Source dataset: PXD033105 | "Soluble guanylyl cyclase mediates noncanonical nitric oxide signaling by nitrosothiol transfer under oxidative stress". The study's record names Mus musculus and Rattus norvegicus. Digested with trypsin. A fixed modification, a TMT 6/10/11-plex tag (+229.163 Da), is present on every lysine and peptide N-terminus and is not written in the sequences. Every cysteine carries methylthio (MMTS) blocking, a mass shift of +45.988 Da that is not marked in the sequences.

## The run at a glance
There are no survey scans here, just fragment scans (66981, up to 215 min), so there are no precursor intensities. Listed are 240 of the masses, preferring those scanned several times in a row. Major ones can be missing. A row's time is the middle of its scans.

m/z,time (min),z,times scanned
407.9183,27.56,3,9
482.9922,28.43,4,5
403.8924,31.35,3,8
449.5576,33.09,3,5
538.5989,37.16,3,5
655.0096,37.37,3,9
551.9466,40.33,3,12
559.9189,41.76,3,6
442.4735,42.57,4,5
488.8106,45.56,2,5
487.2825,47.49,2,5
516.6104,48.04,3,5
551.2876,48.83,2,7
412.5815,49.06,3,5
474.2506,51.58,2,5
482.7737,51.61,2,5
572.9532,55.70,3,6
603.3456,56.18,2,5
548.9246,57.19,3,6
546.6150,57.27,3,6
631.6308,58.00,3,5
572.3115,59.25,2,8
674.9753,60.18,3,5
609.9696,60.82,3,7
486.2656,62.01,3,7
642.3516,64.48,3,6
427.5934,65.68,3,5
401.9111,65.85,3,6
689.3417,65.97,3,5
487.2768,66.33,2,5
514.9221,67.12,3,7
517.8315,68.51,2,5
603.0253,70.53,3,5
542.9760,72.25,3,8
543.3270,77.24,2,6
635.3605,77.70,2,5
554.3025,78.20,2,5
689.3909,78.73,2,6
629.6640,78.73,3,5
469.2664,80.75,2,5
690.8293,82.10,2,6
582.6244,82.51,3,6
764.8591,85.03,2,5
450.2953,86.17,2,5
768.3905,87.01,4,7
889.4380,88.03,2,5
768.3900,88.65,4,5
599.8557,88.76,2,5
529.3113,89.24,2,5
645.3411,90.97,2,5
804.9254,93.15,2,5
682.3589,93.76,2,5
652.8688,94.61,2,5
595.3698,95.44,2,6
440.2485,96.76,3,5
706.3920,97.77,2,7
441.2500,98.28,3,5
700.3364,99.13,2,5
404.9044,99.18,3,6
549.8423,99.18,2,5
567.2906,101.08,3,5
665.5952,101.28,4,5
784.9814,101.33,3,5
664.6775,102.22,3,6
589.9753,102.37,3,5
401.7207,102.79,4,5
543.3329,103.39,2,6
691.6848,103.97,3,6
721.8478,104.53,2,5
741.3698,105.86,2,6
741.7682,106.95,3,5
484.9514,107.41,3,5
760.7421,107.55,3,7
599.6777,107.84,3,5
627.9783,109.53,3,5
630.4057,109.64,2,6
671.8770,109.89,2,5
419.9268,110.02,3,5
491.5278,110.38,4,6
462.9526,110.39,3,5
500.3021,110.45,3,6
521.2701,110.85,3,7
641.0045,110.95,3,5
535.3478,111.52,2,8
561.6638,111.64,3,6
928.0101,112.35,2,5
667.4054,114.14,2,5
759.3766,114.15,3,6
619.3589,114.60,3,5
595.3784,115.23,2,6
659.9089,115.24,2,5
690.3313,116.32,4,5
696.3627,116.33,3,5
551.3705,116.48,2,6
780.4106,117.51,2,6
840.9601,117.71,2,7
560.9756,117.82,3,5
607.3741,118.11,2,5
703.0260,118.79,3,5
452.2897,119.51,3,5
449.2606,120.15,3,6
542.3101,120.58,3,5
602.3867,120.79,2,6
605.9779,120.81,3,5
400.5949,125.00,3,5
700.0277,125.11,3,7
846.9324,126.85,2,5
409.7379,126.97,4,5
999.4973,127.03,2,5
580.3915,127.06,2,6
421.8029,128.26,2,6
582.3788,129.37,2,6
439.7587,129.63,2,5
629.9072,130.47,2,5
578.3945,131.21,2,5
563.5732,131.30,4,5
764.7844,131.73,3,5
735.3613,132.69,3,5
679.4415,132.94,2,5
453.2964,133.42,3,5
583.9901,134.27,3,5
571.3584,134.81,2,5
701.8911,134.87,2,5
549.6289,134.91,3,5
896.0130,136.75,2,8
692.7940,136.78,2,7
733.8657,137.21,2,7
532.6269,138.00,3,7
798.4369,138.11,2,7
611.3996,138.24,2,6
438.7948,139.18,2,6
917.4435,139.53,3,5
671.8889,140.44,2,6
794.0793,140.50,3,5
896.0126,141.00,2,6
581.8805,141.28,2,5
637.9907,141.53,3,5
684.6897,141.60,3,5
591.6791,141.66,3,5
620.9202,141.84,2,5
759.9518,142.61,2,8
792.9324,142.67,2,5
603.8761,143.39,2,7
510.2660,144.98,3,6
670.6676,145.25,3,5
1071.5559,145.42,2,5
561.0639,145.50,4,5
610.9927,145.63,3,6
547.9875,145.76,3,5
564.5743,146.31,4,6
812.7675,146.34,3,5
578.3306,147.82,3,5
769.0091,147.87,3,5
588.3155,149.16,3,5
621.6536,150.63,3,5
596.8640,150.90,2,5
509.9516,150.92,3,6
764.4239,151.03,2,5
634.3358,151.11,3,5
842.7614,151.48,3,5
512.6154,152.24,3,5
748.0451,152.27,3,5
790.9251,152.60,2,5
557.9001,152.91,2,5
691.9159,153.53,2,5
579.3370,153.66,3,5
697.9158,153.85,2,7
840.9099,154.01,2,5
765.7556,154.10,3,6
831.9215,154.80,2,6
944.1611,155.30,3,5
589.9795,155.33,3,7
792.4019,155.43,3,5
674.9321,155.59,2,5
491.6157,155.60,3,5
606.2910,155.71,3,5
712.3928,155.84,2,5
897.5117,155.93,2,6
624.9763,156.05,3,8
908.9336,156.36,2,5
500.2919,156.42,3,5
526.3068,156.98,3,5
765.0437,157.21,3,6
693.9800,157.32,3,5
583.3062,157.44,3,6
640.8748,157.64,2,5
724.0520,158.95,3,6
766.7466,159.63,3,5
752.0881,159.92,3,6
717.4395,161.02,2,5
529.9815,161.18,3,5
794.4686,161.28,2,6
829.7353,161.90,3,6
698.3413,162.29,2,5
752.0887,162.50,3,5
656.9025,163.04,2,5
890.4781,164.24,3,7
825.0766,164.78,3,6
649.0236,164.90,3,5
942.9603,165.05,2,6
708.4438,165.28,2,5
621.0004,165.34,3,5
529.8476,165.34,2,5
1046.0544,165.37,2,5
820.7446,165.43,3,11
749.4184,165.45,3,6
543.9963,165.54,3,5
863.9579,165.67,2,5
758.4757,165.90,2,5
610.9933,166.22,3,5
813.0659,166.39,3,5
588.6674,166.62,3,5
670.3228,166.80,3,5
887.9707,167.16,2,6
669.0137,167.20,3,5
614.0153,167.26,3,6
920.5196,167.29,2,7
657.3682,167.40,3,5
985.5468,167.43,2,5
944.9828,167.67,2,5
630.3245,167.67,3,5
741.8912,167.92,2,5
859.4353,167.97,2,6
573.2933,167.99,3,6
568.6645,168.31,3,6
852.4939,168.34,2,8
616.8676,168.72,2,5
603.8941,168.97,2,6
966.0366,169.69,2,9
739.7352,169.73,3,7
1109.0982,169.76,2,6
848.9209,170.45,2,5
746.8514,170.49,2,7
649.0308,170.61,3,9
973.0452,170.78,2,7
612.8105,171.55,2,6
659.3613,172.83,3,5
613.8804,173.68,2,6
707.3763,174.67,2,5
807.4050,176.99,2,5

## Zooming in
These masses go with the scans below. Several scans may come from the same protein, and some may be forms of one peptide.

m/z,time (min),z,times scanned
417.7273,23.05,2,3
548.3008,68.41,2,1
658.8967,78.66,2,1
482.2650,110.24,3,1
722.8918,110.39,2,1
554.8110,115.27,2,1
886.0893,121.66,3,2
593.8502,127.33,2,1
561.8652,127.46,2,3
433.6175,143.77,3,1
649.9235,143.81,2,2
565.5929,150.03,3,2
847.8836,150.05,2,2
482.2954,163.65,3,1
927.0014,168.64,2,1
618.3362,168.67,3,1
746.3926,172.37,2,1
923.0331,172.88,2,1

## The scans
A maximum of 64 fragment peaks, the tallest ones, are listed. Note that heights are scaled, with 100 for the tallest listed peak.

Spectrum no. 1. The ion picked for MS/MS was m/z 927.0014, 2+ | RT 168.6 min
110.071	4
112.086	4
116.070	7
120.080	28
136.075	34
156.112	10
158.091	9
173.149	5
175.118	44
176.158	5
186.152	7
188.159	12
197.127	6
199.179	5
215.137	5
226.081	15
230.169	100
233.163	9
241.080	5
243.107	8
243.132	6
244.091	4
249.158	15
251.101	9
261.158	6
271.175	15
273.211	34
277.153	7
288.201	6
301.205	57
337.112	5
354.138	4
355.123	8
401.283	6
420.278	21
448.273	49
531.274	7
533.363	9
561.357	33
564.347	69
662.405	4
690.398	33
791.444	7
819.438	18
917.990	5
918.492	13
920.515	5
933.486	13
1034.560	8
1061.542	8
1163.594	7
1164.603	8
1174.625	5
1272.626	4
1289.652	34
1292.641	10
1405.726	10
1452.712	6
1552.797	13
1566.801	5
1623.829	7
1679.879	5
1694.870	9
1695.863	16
Sequence: AFLEENQLDYIIR (0.99)
Peak annotations:
175.118 y1+
288.201 y2+
401.283 y3+
564.347 y4+
920.515 y7+
1034.560 y8+
1163.594 y9+
1292.641 y10+
1405.726 y11+
1552.797 y12+
301.205 b1+
448.273 b2+
561.357 b3+
690.398 b4+
819.438 b5+
933.486 b6+
1061.542 b7+
1174.625 b8+
1289.652 b9+
1452.712 b10+
158.091 y1-NH3+
271.175 y2-NH3+
1272.626 b9-NH3+
273.211 a1+
420.278 a2+
533.363 a3+
662.405 a4+
791.444 a5+
917.990 prec-H2O++
918.492 prec-NH3++
215.137 internal-LE-CO
226.081 internal-EN-H2O
233.163 internal-FL-CO
243.107 internal-NQ
243.132 internal-LE
244.091 internal-EN
249.158 internal-YI-CO
261.158 internal-FL
277.153 internal-YI
112.086 imm R-NH3
120.080 imm F
136.075 imm Y
230.169 cleaved tag
1164.603 y9+ isotope

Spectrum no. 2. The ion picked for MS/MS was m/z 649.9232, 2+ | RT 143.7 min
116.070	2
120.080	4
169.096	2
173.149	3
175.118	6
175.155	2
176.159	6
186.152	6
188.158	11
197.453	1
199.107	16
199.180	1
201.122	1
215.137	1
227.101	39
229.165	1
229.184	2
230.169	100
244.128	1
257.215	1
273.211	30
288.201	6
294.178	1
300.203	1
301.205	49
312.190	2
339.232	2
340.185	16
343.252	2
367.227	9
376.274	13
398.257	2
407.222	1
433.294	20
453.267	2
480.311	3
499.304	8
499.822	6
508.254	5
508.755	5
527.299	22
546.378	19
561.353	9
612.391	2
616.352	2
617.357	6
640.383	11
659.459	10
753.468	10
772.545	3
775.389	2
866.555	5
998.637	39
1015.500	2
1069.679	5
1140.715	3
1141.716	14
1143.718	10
Sequence: APEIIIGK (0.98)
Peak annotations:
376.274 y1+
433.294 y2+
546.378 y3+
659.459 y4+
772.545 y5+
998.637 y7+
499.822 y7++
301.205 b1+
398.257 b2+
527.299 b3+
640.383 b4+
753.468 b5+
866.555 b6+
273.211 a1+
499.304 a3+
612.391 a4+
199.107 internal-PE-CO
227.101 internal-PE
340.185 internal-PEI
453.267 internal-PEII
230.169 cleaved tag

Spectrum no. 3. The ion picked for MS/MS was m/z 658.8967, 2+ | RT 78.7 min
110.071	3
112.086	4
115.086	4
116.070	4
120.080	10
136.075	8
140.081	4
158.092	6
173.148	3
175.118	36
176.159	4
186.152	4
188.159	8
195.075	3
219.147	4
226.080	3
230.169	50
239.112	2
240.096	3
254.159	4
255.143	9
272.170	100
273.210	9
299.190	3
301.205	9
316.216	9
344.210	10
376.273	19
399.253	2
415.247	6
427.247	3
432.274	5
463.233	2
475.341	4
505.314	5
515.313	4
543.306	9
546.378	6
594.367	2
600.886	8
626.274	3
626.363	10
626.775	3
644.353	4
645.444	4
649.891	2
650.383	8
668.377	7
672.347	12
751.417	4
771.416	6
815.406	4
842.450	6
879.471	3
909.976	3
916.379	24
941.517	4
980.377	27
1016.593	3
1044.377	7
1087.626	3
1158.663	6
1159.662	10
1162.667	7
Sequence: ANQEVAVK (0.99)
Peak annotations:
376.273 y1+
475.341 y2+
546.378 y3+
645.444 y4+
1016.593 y7+
301.205 b1+
415.247 b2+
543.306 b3+
672.347 b4+
771.416 b5+
842.450 b6+
941.517 b7+
273.210 a1+
515.313 a3+
644.353 a4+
649.891 prec-H2O++
650.383 prec-NH3++
230.169 cleaved tag

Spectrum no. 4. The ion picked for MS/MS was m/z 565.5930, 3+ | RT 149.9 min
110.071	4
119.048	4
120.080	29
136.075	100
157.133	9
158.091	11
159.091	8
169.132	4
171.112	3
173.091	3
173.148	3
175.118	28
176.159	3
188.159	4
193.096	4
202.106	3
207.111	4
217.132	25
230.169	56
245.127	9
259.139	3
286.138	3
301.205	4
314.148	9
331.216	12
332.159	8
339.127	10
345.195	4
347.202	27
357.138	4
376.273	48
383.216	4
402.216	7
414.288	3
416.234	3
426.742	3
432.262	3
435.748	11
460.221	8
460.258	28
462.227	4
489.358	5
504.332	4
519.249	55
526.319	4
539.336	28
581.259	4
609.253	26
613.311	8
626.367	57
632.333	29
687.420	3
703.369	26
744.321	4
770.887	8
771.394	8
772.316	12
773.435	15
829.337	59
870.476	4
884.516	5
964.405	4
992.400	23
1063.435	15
Sequence: TECYGYALGDATR (0.99)
Peak annotations:
175.118 y1+
347.202 y3+
462.227 y4+
519.249 y5+
632.333 y6+
703.369 y7+
331.216 b1+
460.258 b2+
609.253 b3+
772.316 b4+
829.337 b5+
992.400 b6+
1063.435 b7+
158.091 y1-NH3+
259.139 y2-NH3+
432.262 a2+
581.259 a3+
744.321 a4+
964.405 a6+
171.112 internal-LG
173.091 internal-AT
286.138 internal-LGD
136.075 imm Y
230.169 cleaved tag

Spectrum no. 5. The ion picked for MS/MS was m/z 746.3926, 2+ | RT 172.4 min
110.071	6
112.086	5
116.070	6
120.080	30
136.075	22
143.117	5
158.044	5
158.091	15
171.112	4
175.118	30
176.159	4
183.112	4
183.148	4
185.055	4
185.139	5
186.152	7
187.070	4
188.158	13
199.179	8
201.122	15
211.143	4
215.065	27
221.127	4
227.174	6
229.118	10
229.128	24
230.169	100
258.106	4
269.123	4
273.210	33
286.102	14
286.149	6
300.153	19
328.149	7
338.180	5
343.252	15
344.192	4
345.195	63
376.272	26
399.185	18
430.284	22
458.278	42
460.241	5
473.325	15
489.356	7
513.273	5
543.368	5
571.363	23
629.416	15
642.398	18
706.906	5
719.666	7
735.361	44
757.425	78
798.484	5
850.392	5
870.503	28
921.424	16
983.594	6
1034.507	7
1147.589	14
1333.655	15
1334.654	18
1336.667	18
Sequence: DLLADLIGCQR (0.99)
Peak annotations:
175.118 y1+
735.361 y6+
850.392 y7+
921.424 y8+
1034.507 y9+
1147.589 y10+
345.195 b1+
458.278 b2+
571.363 b3+
642.398 b4+
757.425 b5+
870.503 b6+
983.594 b7+
158.091 y1-NH3+
286.149 y2-NH3+
430.284 a2+
543.368 a3+
143.117 internal-IG-CO
171.112 internal-IG
187.070 internal-AD
199.179 internal-LL-CO
201.122 internal-DL-CO
227.174 internal-LL
229.118 internal-DL
300.153 internal-LAD
112.086 imm R-NH3
230.169 cleaved tag

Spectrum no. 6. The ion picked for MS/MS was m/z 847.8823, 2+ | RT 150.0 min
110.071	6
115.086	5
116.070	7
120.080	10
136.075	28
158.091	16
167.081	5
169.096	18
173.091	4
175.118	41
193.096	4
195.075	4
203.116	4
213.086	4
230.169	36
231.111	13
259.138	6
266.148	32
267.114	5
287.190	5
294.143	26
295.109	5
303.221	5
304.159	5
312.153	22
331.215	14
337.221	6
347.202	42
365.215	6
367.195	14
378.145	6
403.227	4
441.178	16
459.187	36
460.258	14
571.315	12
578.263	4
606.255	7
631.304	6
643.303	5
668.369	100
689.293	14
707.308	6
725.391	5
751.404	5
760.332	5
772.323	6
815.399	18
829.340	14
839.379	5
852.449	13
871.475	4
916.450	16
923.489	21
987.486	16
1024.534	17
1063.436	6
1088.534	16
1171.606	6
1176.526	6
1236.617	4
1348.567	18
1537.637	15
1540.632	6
The same neutral mass as scan 4, at another charge and at about the same time. Recurring here: that scan's b1+, b2+, b4+, b5+, b7+, y1+ and y3+.
Sequence: TECYGYALGDATR (0.99)
Peak annotations:
175.118 y1+
347.202 y3+
331.215 b1+
460.258 b2+
772.323 b4+
829.340 b5+
1063.436 b7+
1176.526 b8+
1348.567 b10+
158.091 y1-NH3+
259.138 y2-NH3+
303.221 a1+
839.379 prec-NH3++
136.075 imm Y
230.169 cleaved tag

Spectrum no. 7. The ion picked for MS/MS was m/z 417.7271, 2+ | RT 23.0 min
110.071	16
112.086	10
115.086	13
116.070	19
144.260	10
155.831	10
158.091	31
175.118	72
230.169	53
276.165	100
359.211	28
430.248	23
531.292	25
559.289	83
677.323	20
Sequence: no peptide assigned

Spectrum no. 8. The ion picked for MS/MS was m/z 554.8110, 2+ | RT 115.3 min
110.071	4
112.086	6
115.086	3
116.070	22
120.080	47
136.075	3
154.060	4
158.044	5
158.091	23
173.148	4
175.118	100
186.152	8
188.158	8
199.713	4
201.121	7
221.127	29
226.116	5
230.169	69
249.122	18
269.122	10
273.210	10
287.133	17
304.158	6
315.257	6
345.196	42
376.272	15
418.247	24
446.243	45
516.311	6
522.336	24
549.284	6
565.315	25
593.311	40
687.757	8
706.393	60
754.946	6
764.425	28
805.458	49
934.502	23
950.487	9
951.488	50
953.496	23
Sequence: DTFLVER (0.99)
Peak annotations:
175.118 y1+
304.158 y2+
516.311 y4+
764.425 y6+
345.196 b1+
446.243 b2+
593.311 b3+
706.393 b4+
805.458 b5+
934.502 b6+
158.091 y1-NH3+
287.133 y2-NH3+
418.247 a2+
565.315 a3+
221.127 internal-TF-CO
249.122 internal-TF
112.086 imm R-NH3
120.080 imm F
230.169 cleaved tag

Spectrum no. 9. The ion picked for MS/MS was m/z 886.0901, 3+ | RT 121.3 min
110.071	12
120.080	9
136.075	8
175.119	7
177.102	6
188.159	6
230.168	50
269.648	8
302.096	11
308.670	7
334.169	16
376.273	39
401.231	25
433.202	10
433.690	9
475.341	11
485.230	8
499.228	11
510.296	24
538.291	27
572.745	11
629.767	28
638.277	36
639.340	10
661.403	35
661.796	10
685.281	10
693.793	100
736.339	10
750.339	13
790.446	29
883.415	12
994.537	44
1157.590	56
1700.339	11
Sequence: GNHETDNM[Oxidation]NQIYGFEGEVK (0.99)
Peak annotations:
376.273 y1+
475.341 y2+
661.403 y4+
790.446 y5+
994.537 y7+
1157.590 y8+
401.231 b2+
538.291 b3+
269.648 b3++
334.169 b4++
883.415 b6+
499.228 b7++
572.745 b8++
629.767 b9++
693.793 b10++
750.339 b11++
433.202 b6-H2O++
433.690 b6-NH3++
685.281 b10-NH3++
510.296 a3+
110.071 imm H
120.080 imm F
136.075 imm Y
230.168 cleaved tag

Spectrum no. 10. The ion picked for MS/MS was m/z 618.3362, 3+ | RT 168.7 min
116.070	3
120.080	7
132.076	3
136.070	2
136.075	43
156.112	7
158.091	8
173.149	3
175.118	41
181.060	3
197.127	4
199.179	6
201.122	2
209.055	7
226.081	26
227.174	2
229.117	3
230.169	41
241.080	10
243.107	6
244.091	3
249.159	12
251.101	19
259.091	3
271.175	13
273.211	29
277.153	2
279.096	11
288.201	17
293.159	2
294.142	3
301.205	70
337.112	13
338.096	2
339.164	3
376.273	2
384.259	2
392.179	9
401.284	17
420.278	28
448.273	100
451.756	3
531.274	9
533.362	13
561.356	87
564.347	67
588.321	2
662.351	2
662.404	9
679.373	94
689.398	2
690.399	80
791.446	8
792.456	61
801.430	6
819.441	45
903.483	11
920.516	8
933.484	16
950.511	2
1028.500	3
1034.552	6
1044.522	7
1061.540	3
Same neutral mass as scan 1, in a different charge state and at about the same time. The peaks in common include that scan's b6+, b7+, y1+, y2+, y3+, y4+, y7+ and y8+.
Sequence: AFLEENQLDYIIR (0.99)
Peak annotations:
175.118 y1+
288.201 y2+
401.284 y3+
564.347 y4+
679.373 y5+
792.456 y6+
920.516 y7+
1034.552 y8+
301.205 b1+
448.273 b2+
561.356 b3+
690.399 b4+
819.441 b5+
933.484 b6+
1061.540 b7+
158.091 y1-NH3+
271.175 y2-NH3+
384.259 y3-NH3+
662.351 y5-NH3+
903.483 y7-NH3+
451.756 y7-H2O++
801.430 b5-H2O+
1044.522 b7-NH3+
273.211 a1+
420.278 a2+
533.362 a3+
662.404 a4+
791.446 a5+
199.179 internal-II-CO
201.122 internal-LD-CO
226.081 internal-EN-H2O
227.174 internal-II
229.117 internal-LD
241.080 internal-EE-H2O
243.107 internal-NQ
244.091 internal-EN
249.159 internal-YI-CO
251.101 internal-DY-CO
259.091 internal-EE
277.153 internal-YI
279.096 internal-DY
392.179 internal-LDY
120.080 imm F
136.075 imm Y
230.169 cleaved tag

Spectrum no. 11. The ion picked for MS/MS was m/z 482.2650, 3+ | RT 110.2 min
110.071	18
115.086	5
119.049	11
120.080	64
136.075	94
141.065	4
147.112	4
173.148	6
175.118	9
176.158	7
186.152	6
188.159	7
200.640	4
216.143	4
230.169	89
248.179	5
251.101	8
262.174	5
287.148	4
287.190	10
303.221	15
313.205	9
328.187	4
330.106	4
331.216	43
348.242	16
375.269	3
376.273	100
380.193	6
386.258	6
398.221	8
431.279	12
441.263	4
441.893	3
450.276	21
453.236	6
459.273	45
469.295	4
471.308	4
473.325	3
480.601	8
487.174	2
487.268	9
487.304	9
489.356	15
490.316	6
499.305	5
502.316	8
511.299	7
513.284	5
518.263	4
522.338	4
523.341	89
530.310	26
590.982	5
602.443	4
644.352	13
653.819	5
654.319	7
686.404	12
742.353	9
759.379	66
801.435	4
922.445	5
Sequence: TQANDYFK (0.99)
Peak annotations:
376.273 y1+
523.341 y2+
262.174 y2++
686.404 y3+
801.435 y4+
331.216 b1+
459.273 b2+
530.310 b3+
644.352 b4+
759.379 b5+
922.445 b6+
441.263 b2-H2O+
513.284 b3-NH3+
742.353 b5-NH3+
303.221 a1+
431.279 a2+
502.316 a3+
120.080 imm F
136.075 imm Y
230.169 cleaved tag

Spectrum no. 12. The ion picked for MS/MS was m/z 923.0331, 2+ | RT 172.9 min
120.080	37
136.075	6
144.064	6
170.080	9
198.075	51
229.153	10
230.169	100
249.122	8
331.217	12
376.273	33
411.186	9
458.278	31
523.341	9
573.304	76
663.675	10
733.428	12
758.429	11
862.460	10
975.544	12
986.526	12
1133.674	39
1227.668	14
Sequence: LDDLALLEDLEK (0.99)
Peak annotations:
376.273 y1+
733.428 y4+
862.460 y5+
975.544 y6+
458.278 b2+
573.304 b3+
1227.668 b9+
230.169 cleaved tag

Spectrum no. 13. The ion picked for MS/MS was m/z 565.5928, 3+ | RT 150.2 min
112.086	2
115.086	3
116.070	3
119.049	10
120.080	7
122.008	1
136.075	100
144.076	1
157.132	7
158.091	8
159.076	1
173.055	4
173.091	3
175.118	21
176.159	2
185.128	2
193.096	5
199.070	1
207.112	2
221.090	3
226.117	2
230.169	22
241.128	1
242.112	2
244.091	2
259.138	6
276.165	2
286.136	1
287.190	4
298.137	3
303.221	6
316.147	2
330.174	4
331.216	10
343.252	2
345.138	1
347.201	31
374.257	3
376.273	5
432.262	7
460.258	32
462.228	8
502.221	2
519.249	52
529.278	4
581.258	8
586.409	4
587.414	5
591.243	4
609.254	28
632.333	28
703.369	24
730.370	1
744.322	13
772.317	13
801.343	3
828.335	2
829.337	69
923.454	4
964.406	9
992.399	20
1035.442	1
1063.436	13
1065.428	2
The same precursor as scan 4 and at about the same time. Shared peaks include that scan's b6+, b7+, y1+, y3+, y4+, y5+, y6+ and y7+.
Sequence: TECYGYALGDATR (0.99)
Peak annotations:
175.118 y1+
276.165 y2+
347.201 y3+
462.228 y4+
519.249 y5+
632.333 y6+
703.369 y7+
923.454 y9+
331.216 b1+
460.258 b2+
609.254 b3+
772.317 b4+
829.337 b5+
992.399 b6+
1063.436 b7+
158.091 y1-NH3+
259.138 y2-NH3+
330.174 y3-NH3+
502.221 y5-NH3+
591.243 b3-H2O+
303.221 a1+
432.262 a2+
581.258 a3+
744.322 a4+
801.343 a5+
964.406 a6+
1035.442 a7+
157.132 internal-AL-CO
173.055 internal-GD
173.091 internal-AT
185.128 internal-AL
193.096 internal-YG-CO
221.090 internal-YG
244.091 internal-GDA
286.136 internal-LGD
345.138 internal-GDAT
112.086 imm R-NH3
136.075 imm Y
230.169 cleaved tag

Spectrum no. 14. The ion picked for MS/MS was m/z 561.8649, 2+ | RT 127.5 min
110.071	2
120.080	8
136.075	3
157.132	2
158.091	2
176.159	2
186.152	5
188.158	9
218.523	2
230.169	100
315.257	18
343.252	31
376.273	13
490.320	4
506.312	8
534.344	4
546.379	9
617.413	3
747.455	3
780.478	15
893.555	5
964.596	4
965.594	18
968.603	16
Sequence: unidentified

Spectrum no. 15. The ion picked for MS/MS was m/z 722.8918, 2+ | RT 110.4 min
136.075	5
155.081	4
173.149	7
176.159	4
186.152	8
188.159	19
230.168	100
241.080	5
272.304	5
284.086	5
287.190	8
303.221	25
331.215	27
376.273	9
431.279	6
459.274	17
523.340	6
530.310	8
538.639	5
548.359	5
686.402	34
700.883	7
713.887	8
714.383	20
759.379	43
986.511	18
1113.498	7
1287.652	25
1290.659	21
The same neutral mass as scan 11, at another charge and at about the same time. Recurring here: scan 11's b1+, b2+, b3+, b5+, y1+, y2+ and y3+.
Sequence: TQANDYFK (0.99)
Peak annotations:
376.273 y1+
523.340 y2+
686.402 y3+
986.511 y6+
331.215 b1+
459.274 b2+
530.310 b3+
759.379 b5+
303.221 a1+
431.279 a2+
713.887 prec-H2O++
714.383 prec-NH3++
136.075 imm Y
230.168 cleaved tag

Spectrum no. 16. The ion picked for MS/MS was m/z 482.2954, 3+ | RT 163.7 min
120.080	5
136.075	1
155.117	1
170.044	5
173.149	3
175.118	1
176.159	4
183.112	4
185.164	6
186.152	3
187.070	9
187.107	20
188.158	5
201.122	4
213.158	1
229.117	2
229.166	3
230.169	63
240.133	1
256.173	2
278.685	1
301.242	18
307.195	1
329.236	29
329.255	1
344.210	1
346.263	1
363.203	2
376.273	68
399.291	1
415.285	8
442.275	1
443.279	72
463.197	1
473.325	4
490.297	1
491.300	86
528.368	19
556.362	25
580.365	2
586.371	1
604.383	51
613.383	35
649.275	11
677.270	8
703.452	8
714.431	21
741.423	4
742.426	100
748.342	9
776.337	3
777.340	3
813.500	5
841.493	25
Sequence: VNIGEVLDK (0.99)
Peak annotations:
376.273 y1+
491.300 y2+
604.383 y3+
703.452 y4+
329.236 b1+
443.279 b2+
556.362 b3+
613.383 b4+
742.426 b5+
841.493 b6+
586.371 y3-H2O+
301.242 a1+
415.285 a2+
528.368 a3+
714.431 a5+
813.500 a6+
185.164 internal-VL-CO
187.070 internal-GE
201.122 internal-EV-CO
213.158 internal-VL
229.117 internal-EV
230.169 cleaved tag

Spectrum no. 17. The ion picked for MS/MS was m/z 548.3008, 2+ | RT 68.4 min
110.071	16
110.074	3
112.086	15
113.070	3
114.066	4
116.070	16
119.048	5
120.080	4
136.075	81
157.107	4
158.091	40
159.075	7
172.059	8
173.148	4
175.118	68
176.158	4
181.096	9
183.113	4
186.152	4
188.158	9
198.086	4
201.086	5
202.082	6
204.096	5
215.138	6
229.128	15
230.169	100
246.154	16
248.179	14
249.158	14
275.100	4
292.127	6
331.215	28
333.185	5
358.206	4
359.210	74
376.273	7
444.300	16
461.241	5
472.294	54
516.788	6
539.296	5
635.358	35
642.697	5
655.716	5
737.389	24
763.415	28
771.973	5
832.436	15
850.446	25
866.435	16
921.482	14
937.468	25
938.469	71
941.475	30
Sequence: ELYQSAR (0.99)
Peak annotations:
175.118 y1+
246.154 y2+
333.185 y3+
461.241 y4+
737.389 y6+
359.210 b1+
472.294 b2+
635.358 b3+
763.415 b4+
850.446 b5+
921.482 b6+
157.107 y1-H2O+
158.091 y1-NH3+
229.128 y2-NH3+
832.436 b5-H2O+
331.215 a1+
444.300 a2+
539.296 prec-H2O++
159.075 internal-SA
292.127 internal-YQ
112.086 imm R-NH3
136.075 imm Y
230.169 cleaved tag

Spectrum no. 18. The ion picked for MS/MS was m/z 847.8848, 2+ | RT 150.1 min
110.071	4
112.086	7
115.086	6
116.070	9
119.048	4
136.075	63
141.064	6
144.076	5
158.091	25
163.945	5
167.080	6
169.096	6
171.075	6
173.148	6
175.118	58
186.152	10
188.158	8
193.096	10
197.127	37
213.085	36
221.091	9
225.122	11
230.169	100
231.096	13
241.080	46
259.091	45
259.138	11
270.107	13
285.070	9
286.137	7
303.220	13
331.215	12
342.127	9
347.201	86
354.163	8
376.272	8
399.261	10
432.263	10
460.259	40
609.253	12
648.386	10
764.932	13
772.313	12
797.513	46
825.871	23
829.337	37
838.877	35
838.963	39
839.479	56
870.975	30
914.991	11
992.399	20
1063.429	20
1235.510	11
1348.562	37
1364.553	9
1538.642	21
Same neutral mass as scan 13, at another charge and at about the same time. Recurring here: that scan's b2+, b3+, b4+, b5+, b6+, b7+, y1+ and y3+.
Sequence: TECYGYALGDATR (0.99)
Peak annotations:
175.118 y1+
347.201 y3+
1235.510 y11+
1364.553 y12+
331.215 b1+
460.259 b2+
609.253 b3+
772.313 b4+
829.337 b5+
992.399 b6+
1063.429 b7+
1348.562 b10+
158.091 y1-NH3+
259.138 y2-NH3+
303.220 a1+
432.263 a2+
838.877 prec-H2O++
193.096 internal-YG-CO
221.091 internal-YG
286.137 internal-LGD
112.086 imm R-NH3
136.075 imm Y
230.169 cleaved tag

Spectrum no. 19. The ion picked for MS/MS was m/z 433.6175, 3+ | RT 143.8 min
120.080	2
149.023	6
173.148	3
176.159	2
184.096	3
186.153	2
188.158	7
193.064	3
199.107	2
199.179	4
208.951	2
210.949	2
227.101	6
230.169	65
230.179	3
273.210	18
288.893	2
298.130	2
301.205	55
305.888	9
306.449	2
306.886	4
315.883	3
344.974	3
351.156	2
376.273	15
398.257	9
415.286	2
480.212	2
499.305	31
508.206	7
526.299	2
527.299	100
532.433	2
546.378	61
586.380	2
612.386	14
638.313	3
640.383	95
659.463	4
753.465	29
Same neutral mass as scan 2, at another charge and at about the same time. Shared peaks include scan 2's b1+, b2+, b3+, b4+, b5+, y1+, y3+ and y4+.
Sequence: APEIIIGK (0.95)
Peak annotations:
376.273 y1+
546.378 y3+
659.463 y4+
301.205 b1+
398.257 b2+
527.299 b3+
640.383 b4+
753.465 b5+
415.286 y2-H2O+
273.210 a1+
499.305 a3+
612.386 a4+
199.107 internal-PE-CO
227.101 internal-PE
230.169 cleaved tag

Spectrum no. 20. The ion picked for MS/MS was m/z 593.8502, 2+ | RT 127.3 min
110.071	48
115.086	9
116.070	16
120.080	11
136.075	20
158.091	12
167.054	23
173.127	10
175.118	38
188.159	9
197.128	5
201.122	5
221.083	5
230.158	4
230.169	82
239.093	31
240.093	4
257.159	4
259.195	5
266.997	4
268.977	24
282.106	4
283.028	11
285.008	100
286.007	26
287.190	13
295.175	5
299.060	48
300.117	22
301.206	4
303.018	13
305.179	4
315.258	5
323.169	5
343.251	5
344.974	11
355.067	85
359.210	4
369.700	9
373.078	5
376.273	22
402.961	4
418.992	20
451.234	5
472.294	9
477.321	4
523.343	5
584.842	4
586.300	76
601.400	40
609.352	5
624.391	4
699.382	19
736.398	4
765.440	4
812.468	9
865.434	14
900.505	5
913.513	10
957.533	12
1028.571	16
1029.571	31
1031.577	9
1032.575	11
Sequence: GPSDLLTVR (0.99)
Peak annotations:
175.118 y1+
601.400 y5+
301.206 y5++
900.505 y8+
287.190 b1+
586.300 b4+
699.382 b5+
812.468 b6+
913.513 b7+
158.091 y1-NH3+
257.159 y2-NH3+
259.195 a1+
584.842 prec-H2O++
282.106 internal-PSD-H2O
300.117 internal-PSD
230.169 cleaved tag

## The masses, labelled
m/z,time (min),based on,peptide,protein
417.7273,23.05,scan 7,no label,-
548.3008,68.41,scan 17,ELYQSAR,Sulf1
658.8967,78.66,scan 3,ANQEVAVK,Prp4k
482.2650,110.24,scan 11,TQANDYFK,Ppp5c
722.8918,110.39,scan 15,TQANDYFK,Ppp5c
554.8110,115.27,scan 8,DTFLVER,Sulf1
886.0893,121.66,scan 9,GNHETDNM[Oxidation]NQIYGFEGEVK,Ppp5c
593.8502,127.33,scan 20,GPSDLLTVR,Sulf1
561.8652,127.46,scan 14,no label,-
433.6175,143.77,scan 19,APEIIIGK,Prp4k
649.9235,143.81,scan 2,APEIIIGK,Prp4k
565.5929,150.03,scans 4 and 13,TECYGYALGDATR,Ppp5c
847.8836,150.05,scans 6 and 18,TECYGYALGDATR,Ppp5c
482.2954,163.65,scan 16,VNIGEVLDK,Prp4k
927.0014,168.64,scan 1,AFLEENQLDYIIR,Ppp5c
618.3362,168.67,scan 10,AFLEENQLDYIIR,Ppp5c
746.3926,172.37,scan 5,DLLADLIGCQR,Prp4k
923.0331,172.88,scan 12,LDDLALLEDLEK,Prp4k

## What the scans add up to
- Scans 1, 4, 6, 9, 10, 11, 13, 15 and 18: 4 peptides of Serine/threonine-protein phosphatase 5 (Ppp5c, P53042, Rattus norvegicus). These scans cover residues 33-40, 75-87, 302-320 and 413-425 of its 499 residues.
- Scans 2, 3, 5, 12, 16 and 19: 5 peptides of Serine/threonine-protein kinase PRP4 homolog (Prp4k, Q5RKH1, Rattus norvegicus). These scans cover residues 101-112, 677-685, 710-717, 857-864 and 954-964 of its 1007 residues.
- Scans 8, 17 and 20: 3 peptides of Extracellular sulfatase Sulf-1 (Sulf1, Q8VI60, Rattus norvegicus). These scans cover residues 409-415, 478-486 and 630-636 of its 870 residues.